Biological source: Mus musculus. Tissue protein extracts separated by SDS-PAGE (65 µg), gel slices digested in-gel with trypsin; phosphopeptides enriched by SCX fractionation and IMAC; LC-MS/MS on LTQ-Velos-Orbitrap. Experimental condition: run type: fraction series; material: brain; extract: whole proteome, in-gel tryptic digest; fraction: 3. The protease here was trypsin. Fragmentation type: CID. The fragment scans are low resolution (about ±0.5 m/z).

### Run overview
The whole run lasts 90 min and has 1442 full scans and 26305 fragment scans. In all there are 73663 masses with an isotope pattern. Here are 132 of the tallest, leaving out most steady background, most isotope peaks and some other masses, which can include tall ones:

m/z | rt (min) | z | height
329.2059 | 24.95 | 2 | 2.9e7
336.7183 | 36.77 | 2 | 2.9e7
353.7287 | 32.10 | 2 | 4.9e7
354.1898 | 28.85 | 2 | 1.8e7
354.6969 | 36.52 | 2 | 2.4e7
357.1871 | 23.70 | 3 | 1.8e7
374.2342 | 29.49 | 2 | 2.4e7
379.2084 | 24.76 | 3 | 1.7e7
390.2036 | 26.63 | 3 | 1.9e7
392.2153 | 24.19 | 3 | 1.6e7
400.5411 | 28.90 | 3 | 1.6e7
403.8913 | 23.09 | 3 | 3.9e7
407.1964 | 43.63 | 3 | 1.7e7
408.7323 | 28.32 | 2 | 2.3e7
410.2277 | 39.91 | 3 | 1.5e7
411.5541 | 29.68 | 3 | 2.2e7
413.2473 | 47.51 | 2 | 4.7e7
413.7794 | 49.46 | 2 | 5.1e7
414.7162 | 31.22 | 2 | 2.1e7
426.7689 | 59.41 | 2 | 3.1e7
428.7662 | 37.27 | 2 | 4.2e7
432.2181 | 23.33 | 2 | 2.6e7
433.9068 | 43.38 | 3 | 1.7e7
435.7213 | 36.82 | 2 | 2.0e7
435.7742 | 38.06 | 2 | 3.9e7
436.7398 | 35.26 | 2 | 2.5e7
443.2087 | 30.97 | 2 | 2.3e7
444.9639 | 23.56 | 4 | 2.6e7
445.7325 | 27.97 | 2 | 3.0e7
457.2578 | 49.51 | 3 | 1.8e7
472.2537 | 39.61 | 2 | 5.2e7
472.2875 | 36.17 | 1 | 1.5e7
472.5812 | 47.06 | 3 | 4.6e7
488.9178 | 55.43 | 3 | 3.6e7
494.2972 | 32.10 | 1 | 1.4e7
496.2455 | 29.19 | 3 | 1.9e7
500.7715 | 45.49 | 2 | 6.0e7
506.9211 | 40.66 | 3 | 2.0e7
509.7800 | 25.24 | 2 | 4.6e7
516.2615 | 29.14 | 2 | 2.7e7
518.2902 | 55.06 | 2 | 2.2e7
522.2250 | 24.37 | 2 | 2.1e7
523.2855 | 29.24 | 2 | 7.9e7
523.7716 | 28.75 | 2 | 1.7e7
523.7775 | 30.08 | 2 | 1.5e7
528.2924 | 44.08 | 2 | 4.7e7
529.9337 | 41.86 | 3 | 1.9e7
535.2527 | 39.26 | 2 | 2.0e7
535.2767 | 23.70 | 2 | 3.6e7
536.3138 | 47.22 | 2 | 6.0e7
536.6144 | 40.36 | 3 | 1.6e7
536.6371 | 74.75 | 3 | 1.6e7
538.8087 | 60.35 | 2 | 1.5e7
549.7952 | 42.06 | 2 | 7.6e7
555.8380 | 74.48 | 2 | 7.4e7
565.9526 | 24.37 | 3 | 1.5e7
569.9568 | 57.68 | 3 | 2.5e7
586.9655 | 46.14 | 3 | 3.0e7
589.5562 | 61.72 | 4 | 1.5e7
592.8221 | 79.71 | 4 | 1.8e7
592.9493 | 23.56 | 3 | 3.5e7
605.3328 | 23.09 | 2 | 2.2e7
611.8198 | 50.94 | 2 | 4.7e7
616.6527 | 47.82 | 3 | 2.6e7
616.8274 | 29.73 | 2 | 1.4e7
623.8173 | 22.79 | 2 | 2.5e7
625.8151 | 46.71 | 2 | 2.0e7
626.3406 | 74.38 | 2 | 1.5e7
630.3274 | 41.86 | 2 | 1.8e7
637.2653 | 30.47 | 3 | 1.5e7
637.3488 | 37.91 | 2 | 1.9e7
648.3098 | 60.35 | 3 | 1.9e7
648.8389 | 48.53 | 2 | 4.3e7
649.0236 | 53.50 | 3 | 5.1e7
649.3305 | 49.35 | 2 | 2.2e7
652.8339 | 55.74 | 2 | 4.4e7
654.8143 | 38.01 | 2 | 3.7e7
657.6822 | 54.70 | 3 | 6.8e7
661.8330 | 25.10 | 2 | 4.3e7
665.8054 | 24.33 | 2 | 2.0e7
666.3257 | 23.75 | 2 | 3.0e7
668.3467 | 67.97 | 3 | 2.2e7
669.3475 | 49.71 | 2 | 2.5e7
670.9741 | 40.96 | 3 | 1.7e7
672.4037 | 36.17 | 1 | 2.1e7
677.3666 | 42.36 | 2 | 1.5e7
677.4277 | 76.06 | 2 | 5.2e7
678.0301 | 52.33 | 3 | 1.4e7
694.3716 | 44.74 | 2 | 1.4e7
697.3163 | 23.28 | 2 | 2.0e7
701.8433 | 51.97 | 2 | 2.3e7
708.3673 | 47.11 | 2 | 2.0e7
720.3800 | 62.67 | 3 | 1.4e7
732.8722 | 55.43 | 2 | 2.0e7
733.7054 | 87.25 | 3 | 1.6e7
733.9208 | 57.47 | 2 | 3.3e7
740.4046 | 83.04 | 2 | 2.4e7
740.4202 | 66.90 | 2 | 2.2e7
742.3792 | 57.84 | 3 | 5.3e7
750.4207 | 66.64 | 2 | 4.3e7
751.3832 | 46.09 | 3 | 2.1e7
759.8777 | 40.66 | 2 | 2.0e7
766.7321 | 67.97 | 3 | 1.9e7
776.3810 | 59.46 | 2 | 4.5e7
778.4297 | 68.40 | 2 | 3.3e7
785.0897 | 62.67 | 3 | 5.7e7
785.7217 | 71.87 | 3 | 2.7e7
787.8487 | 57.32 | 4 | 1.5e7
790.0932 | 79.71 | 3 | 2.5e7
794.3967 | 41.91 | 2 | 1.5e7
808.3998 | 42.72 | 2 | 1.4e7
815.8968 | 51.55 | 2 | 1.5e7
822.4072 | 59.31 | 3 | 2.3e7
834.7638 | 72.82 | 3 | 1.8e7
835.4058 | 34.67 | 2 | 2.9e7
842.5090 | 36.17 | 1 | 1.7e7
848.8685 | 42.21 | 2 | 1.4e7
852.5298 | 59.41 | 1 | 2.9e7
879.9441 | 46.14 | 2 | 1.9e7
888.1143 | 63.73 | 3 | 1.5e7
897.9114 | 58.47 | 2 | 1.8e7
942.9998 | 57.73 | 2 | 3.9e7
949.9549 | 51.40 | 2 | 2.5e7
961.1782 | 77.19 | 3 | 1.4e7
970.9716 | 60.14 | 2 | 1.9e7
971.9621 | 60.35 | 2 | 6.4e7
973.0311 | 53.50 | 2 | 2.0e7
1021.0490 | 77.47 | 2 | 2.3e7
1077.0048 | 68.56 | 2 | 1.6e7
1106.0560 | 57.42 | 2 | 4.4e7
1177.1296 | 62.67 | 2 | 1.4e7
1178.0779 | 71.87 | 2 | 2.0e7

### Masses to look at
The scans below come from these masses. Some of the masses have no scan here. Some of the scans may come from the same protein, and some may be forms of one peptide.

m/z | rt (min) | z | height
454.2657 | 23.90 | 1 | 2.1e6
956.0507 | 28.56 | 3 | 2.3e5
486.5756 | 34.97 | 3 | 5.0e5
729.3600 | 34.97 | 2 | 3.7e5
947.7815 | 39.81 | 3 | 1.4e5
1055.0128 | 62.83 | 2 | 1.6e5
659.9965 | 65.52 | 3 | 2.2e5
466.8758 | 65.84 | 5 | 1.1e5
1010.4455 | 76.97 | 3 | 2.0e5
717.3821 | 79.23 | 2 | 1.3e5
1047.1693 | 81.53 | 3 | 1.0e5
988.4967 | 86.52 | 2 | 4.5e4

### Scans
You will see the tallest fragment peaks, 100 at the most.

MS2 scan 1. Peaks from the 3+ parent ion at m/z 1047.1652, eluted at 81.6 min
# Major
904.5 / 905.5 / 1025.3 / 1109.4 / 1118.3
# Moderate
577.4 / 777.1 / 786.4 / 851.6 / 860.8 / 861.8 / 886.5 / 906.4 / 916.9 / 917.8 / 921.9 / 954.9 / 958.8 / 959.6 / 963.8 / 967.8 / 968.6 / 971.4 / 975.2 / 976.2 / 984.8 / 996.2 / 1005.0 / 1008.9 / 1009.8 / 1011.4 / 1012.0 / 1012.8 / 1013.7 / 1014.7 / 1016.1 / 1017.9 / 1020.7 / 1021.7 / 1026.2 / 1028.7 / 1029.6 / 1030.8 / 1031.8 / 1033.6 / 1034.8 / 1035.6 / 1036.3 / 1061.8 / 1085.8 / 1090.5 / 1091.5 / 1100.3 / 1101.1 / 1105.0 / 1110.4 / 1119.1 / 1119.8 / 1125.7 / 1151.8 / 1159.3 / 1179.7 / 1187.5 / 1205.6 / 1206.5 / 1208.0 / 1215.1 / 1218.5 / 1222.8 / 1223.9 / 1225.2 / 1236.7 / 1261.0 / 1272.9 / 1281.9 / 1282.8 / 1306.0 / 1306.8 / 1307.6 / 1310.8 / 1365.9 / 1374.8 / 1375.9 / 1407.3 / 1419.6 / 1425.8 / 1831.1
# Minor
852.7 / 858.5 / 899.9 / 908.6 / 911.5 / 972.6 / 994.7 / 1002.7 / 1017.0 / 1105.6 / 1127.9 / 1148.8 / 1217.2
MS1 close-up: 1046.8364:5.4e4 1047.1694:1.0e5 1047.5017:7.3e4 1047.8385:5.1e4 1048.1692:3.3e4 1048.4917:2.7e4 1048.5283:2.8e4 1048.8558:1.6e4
Rank 1: AQ[Deamidated]GSHPELSSPASILIMLTDGEPTEGETDR [doubtful, 30%]; else AQGSHPELSSPASILIMLTDGEPTEGETDR with an M+1 precursor [doubtful, 10%]; else none of these [tentative, 60%]
Source protein: Inter-alpha-trypsin inhibitor heavy chain H1 (Itih1, Q61702), if the peptide is right
Peak assignments (top candidate):
577.4,y5
886.5,y8-H2O
904.5,y8
905.5,y8 13C
1033.6,y9
1090.5,y10
1091.5,y10 13C
1118.3,b22^2+
1205.6,y11
1206.5,y11 13C
1306.8,y12
1307.6,y12 13C
1310.8,b26^2+
1419.6,y13
1425.8,b28^2+

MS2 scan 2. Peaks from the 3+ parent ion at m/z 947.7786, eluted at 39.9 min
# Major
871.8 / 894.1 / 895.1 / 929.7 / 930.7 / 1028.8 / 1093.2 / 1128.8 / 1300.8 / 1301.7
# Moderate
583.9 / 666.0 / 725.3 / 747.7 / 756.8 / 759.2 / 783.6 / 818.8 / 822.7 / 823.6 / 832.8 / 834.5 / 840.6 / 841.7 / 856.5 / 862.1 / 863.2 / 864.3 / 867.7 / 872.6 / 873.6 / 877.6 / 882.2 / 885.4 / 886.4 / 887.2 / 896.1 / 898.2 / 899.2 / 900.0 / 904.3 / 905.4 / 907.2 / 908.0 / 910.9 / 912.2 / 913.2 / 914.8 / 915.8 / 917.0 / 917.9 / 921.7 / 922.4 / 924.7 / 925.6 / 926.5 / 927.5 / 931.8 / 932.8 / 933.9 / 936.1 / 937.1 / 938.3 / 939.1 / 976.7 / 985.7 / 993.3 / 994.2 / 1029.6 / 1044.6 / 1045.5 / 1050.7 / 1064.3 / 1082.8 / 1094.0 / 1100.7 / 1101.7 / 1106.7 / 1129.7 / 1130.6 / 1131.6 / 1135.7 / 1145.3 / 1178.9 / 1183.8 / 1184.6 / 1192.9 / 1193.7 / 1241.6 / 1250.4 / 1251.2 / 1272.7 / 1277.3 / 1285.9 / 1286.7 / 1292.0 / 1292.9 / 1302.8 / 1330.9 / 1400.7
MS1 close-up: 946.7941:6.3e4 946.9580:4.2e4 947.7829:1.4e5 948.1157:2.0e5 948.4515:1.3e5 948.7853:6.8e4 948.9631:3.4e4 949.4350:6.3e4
Rank 1: LQTDQAEASRPQWGTQGDFNTTHPR [confident, 99%]
Source protein: Calcium-dependent secretion activator 2 (Cadps2, Q8BYR5)
Peak assignments:
666.0,y12^2+
725.3,y6
871.8,y15^2+
926.5,b9-H2O
927.5,b9-H2O 13C
985.7,b18^2+
1028.8,y18^2+
1044.6,y9
1045.5,y9 13C
1093.2,y19^2+
1128.8,y20^2+
1192.9,y21^2+
1250.4,y22^2+
1285.9,b23^2+
1300.8,y23^2+

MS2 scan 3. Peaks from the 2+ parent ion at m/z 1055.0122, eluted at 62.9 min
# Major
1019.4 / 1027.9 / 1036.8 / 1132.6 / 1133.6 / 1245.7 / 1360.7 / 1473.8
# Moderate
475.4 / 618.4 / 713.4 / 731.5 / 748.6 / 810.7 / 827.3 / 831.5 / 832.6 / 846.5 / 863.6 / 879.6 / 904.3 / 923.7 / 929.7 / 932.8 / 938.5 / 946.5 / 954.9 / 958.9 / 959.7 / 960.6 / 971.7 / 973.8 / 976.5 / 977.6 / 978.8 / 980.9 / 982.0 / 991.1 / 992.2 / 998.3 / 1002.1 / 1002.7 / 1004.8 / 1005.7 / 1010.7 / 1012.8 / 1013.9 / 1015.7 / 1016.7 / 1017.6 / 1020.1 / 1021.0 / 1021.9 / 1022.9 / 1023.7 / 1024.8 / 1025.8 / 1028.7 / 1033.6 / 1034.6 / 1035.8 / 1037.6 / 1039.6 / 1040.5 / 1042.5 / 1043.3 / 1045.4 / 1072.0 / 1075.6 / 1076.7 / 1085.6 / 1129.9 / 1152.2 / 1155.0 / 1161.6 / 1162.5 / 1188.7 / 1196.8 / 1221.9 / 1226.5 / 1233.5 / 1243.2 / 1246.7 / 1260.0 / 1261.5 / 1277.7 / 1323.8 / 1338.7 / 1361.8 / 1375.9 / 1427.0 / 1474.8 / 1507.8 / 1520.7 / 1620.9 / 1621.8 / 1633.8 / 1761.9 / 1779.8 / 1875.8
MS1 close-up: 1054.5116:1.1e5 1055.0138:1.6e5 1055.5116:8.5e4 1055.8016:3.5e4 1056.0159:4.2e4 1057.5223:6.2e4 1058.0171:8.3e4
Rank 1: SQNSAFLDLGDENEIQLSK with an M+1 precursor [confident, 99%]
Source protein: Calcium-dependent secretion activator 2 (Cadps2, Q8BYR5)
Peak assignments:
475.4,y4
618.4,b6-NH3
748.6,b7
831.5,y7
846.5,y15^2+ or b8-NH3
960.6,y8
976.5,b9
977.6,b9 13C
1015.7,b10-H2O
1033.6,b10
1075.6,y9
1076.7,y9 13C
1132.6,y10
1133.6,y10 13C
1245.7,y11
1246.7,y11 13C
1277.7,b12
1360.7,y12
1361.8,y12 13C
1473.8,y13
1474.8,y13 13C
1520.7,b14
1620.9,y14
1621.8,y14 13C
1633.8,b15
1761.9,b16 or y16-NH3

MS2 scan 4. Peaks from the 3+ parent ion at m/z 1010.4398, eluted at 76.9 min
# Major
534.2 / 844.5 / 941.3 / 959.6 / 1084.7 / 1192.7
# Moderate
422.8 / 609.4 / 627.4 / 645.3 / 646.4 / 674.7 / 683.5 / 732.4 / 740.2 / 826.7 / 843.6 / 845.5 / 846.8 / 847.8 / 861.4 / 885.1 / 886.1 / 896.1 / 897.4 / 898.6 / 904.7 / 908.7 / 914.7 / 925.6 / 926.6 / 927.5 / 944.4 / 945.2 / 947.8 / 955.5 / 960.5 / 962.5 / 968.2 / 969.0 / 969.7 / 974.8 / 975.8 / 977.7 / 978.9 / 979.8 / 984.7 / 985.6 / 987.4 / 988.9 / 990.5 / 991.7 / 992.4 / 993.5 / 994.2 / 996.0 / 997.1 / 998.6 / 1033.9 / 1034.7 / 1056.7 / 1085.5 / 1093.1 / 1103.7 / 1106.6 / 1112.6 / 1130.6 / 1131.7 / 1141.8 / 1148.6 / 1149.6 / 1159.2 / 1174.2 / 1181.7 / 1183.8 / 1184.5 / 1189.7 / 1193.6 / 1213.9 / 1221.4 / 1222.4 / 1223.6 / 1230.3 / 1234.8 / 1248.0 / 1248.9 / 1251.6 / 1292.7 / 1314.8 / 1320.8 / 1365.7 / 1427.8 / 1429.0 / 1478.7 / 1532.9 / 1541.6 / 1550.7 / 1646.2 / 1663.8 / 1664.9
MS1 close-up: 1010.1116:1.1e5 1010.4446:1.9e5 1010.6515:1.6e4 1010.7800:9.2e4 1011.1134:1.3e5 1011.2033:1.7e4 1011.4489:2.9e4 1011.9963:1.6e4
Rank 1: DISETVSETWSTDVLGSDFDPNVDEDR with an M+1 precursor [fairly confident, 90%]
Source protein: GTPase-activating protein and VPS9 domain-containing protein 1 (Gapvd1, Q6PAR5)
Peak assignments:
534.2,y4
627.4,b6-H2O
645.3,b6
683.5,y12^2+
732.4,b7
740.2,y13^2+
844.5,y7
845.5,y7 13C
861.4,b8 or b16^2+
897.4,y16^2+
904.7,b17^2+
941.3,y17^2+
959.6,y8
960.5,y8 13C
962.5,b9
1033.9,y18^2+
1084.7,y19^2+
1093.1,b20^2+
1106.6,y9
1130.6,b10-H2O
1141.8,b21^2+
1148.6,b10
1149.6,b10 13C
1192.7,y21^2+
1221.4,y10
1222.4,y10 13C
1248.0,b23^2+
1292.7,y23^2+
1365.7,y12
1427.8,b26^2+
1478.7,y13
1532.9,b14-H2O
1550.7,b14
1663.8,b15
1664.9,b15 13C

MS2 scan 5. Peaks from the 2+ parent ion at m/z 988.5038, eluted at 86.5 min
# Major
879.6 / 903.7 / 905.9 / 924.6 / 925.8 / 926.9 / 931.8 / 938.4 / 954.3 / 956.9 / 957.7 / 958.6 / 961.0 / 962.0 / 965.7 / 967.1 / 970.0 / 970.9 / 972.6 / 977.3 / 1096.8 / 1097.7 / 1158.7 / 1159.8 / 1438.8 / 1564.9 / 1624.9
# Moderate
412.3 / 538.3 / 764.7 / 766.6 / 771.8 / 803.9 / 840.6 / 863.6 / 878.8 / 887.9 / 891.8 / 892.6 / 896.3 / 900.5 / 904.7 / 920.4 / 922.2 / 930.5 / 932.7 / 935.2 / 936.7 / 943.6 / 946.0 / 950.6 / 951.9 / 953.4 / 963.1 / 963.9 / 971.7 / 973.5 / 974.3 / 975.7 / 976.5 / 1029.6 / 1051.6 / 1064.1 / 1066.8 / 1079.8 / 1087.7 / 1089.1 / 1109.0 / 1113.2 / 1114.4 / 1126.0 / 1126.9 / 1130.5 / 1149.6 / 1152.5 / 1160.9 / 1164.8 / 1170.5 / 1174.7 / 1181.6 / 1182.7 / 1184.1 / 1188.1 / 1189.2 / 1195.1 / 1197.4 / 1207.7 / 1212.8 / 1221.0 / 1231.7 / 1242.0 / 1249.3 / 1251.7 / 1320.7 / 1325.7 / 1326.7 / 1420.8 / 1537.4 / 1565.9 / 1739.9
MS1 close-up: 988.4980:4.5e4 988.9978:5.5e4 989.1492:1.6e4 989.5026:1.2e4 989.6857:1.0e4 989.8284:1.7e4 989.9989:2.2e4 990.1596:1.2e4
Rank 1: GASPVPESSLTADLLSVDAF [confident, 99%]
Source protein: Clathrin coat assembly protein AP180 (Snap91, Q61548)
Peak assignments:
412.3,b5
538.3,y5
764.7,y7
879.6,y8
950.6,y9
1051.6,y10
1097.7,b12
1164.8,y11
1212.8,b13
1251.7,y12
1325.7,b14
1420.8,b15-H2O
1438.8,b15
1564.9,y15
1565.9,y15 13C
1624.9,b17
1739.9,b18

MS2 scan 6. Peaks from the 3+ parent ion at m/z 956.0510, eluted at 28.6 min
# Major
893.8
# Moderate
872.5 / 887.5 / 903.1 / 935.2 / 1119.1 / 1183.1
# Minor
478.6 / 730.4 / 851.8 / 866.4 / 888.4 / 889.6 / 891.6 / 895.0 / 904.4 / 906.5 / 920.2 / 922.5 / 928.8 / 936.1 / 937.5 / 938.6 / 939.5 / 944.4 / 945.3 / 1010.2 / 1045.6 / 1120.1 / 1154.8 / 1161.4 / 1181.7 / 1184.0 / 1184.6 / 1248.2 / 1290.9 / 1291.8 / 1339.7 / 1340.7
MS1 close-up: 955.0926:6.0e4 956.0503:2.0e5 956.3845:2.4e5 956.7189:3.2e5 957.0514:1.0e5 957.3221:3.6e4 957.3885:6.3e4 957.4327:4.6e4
Rank 1: TSPSEGAM[Oxidation]ANDESAEVM[Oxidation]GDGESAHDSPR [fairly confident, 90%]
Source protein: GTPase-activating protein and VPS9 domain-containing protein 1 (Gapvd1, Q6PAR5)
Peak assignments:
893.8,y26^3+
922.5,y27^3+
937.5,y9-H2O
1010.2,y19^2+
1045.6,y20^2+
1119.1,y21^2+
1183.1,y23^2+
1339.7,y26^2+

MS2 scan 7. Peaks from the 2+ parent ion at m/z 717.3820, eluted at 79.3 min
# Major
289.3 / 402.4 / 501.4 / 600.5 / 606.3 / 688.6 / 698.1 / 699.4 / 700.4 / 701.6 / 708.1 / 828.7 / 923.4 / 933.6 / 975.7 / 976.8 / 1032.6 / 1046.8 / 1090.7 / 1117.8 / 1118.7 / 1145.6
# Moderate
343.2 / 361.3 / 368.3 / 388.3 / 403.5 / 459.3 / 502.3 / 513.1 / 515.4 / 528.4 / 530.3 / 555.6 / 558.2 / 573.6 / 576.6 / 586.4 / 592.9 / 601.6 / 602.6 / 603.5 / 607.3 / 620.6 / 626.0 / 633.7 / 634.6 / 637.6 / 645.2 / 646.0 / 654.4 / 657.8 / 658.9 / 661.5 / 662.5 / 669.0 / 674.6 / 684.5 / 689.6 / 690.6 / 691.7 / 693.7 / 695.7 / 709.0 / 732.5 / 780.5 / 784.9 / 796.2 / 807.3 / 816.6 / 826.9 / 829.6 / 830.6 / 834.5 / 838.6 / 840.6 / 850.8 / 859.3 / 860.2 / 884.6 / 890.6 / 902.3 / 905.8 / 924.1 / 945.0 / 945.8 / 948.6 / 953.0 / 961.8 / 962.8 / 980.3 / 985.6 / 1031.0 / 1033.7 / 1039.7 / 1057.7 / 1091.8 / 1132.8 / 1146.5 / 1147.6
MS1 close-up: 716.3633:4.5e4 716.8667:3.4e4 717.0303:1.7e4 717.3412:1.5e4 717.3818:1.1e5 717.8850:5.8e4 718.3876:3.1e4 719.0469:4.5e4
Rank 1: GC[Carbamidomethyl]VAAFLDVVIGGR [confident, 99%]
Source protein: GTPase-activating protein and VPS9 domain-containing protein 1 (Gapvd1, Q6PAR5)
Peak assignments:
289.3,y3 or a3
388.3,b4
402.4,y4
403.5,y4 13C
459.3,b5
501.4,y5
502.3,y5 13C
600.5,y6
601.6,y6 13C
606.3,b6
607.3,b6 13C
828.7,y8
829.6,y8 13C
834.5,b8
933.6,b9
975.7,y9
976.8,y9 13C
1032.6,b10
1033.7,b10 13C
1046.8,y10
1117.8,y11

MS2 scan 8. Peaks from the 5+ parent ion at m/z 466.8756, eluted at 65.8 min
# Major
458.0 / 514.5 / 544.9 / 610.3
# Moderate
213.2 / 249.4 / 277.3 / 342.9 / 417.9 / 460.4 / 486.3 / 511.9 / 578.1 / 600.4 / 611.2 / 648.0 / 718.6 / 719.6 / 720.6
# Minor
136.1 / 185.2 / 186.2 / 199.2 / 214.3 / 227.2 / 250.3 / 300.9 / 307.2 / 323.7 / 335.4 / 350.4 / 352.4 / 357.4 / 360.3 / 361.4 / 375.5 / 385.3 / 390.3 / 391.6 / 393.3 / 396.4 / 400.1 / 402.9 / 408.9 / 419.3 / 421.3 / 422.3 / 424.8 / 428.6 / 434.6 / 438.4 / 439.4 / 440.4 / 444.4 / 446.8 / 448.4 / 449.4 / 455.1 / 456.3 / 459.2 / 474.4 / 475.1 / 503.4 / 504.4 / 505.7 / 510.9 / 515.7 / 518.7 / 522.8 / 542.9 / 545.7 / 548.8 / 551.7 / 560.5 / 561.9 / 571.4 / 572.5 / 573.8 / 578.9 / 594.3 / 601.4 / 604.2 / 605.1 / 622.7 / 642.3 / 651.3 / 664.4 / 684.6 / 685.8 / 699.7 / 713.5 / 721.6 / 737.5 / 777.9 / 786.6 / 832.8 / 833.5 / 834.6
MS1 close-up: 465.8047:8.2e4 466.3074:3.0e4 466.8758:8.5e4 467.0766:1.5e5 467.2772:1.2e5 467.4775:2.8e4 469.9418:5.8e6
Rank 1: YILLPVVLHHLHIHLQEQK [tentative, 45%]; else none of these [tentative, 55%]
Peak assignments:
249.4,a2
277.3,b2
486.3,b4-NH3
503.4,b4
511.9,y12^3+
544.9,y13^3+
600.4,b5
601.4,b5 13C
610.3,y15^3+
648.0,y16^3+
699.7,b6
718.6,b12^2+

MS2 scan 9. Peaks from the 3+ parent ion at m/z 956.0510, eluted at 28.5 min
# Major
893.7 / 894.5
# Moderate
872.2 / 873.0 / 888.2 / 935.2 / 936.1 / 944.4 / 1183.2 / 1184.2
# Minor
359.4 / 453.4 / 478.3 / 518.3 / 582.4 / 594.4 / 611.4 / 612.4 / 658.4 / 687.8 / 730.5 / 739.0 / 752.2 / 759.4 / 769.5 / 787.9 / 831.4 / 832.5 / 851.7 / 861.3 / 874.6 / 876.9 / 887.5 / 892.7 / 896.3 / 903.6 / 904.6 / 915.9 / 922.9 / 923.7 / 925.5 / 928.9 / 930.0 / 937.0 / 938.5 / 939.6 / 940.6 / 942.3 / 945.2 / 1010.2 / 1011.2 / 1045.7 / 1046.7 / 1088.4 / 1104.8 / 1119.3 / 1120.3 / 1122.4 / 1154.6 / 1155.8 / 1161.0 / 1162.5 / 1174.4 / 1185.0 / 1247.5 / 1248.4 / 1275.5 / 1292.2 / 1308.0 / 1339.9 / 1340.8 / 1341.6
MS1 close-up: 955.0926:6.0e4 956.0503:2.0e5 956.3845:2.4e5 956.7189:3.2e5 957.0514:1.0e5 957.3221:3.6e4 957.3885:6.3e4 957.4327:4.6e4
Same precursor as scan 6 and at about the same time. The peaks in common include that scan's y19^2+, y20^2+, y23^2+, y26^2+ and y26^3+.
Rank 1: TSPSEGAM[Oxidation]ANDESAEVM[Oxidation]GDGESAHDSPR [fairly confident, 90%]
Source protein: GTPase-activating protein and VPS9 domain-containing protein 1 (Gapvd1, Q6PAR5)
Peak assignments:
893.7,y26^3+
1010.2,y19^2+
1045.7,y20^2+
1154.6,y22^2+
1183.2,y23^2+
1247.5,y24^2+
1339.9,y26^2+

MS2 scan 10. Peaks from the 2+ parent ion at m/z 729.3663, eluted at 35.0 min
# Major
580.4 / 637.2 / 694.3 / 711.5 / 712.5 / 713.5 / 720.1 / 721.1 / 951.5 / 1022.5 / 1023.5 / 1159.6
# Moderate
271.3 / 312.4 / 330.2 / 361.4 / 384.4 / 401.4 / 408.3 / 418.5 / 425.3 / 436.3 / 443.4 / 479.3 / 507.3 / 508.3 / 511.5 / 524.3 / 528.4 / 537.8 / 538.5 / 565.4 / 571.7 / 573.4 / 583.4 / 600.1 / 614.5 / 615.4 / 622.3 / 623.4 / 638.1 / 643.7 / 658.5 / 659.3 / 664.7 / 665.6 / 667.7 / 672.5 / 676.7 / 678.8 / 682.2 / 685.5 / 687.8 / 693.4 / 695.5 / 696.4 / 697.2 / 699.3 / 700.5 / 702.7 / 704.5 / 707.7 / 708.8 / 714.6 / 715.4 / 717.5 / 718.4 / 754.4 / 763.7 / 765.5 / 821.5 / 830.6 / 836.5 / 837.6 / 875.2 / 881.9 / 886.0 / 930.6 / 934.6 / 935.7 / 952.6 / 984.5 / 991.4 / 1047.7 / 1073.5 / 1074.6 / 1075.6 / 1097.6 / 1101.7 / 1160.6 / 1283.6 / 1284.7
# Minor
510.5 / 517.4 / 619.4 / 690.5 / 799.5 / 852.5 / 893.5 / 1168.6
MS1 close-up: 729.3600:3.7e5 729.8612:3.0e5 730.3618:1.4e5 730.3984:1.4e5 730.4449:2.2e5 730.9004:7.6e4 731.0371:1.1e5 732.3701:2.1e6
Rank 1: GGALHADAQLYADR [fairly confident, 90%]
Source protein: Calcium-dependent secretion activator 2 (Cadps2, Q8BYR5)
Peak assignments:
271.3,a4
408.3,a5
436.3,b5
479.3,a6
507.3,b6
508.3,b6 13C
524.3,y4
580.4,y10^2+
619.4,y5-H2O
622.3,b7
637.2,y11^2+
672.5,y12^2+
693.4,b8
720.1,p-H2O^2+
765.5,y6
821.5,b9
836.5,y7
837.6,y7 13C
934.6,b10
935.7,b10 13C
951.5,y8
952.6,y8 13C
1022.5,y9
1023.5,y9 13C
1097.6,b11
1159.6,y10
1160.6,y10 13C
1168.6,b12
1283.6,b13
1284.7,b13 13C

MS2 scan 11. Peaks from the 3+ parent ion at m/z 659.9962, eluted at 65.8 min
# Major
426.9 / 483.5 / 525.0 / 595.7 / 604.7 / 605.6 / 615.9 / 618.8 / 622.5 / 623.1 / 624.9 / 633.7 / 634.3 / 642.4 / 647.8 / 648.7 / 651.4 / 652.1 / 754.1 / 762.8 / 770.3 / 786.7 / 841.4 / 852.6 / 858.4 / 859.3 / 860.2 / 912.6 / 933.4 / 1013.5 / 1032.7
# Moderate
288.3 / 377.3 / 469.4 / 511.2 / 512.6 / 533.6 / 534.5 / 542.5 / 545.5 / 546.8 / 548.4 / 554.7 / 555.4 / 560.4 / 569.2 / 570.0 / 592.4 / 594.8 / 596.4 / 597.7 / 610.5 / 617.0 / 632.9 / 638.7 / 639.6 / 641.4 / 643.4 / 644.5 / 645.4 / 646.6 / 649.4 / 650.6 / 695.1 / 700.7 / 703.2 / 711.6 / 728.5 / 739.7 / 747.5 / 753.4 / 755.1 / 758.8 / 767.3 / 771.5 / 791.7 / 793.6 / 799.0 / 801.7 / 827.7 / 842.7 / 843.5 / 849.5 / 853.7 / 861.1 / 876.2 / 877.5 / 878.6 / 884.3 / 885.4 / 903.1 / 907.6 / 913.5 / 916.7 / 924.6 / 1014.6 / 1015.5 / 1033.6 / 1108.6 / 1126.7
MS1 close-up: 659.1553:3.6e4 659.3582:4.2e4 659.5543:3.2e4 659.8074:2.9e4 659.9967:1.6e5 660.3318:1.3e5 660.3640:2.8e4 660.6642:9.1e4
Rank 1: LPNFGSHVLTAAEM[Oxidation]EAFK [confident, 99%]
Source protein: GTPase-activating protein and VPS9 domain-containing protein 1 (Gapvd1, Q6PAR5)
Peak assignments:
426.9,b8^2+
483.5,b9^2+
622.5,y17^3+
641.4,y5
753.4,b7
754.1,y14^2+
770.3,y6
827.7,y15^2+
841.4,y7
852.6,b8
853.7,b8 13C
912.6,y8
913.5,y8 13C
916.7,b17^2+
933.4,y17^2+
1013.5,y9
1014.6,y9 13C
1126.7,y10

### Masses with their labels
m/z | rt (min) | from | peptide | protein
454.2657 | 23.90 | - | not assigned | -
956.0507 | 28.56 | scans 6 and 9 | TSPSEGAM[Oxidation]ANDESAEVM[Oxidation]GDGESAHDSPR | Gapvd1
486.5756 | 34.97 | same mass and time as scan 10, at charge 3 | GGALHADAQLYADR | Cadps2
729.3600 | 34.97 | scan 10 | GGALHADAQLYADR | Cadps2
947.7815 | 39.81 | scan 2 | LQTDQAEASRPQWGTQGDFNTTHPR | Cadps2
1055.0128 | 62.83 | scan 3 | SQNSAFLDLGDENEIQLSK with an M+1 precursor | Cadps2
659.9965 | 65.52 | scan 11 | LPNFGSHVLTAAEM[Oxidation]EAFK | Gapvd1
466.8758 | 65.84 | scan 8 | YILLPVVLHHLHIHLQEQK (only a guess) | -
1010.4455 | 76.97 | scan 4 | DISETVSETWSTDVLGSDFDPNVDEDR with an M+1 precursor | Gapvd1
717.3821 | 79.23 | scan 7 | GC[Carbamidomethyl]VAAFLDVVIGGR | Gapvd1
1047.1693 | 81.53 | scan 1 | AQ[Deamidated]GSHPELSSPASILIMLTDGEPTEGETDR (only a guess) | Itih1, if the peptide is right
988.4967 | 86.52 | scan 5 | GASPVPESSLTADLLSVDAF | Snap91

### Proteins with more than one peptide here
- Scans 2, 3 and 10: 3 peptides of Calcium-dependent secretion activator 2 (Cadps2, Q8BYR5). These scans cover residues 343-361, 401-425 and 612-625 of its 1297 residues.
- Scans 4, 6, 7, 9 and 11: 4 peptides of GTPase-activating protein and VPS9 domain-containing protein 1 (Gapvd1, Q6PAR5). These scans cover residues 373-386, 646-672, 871-888 and 1041-1068 of its 1458 residues.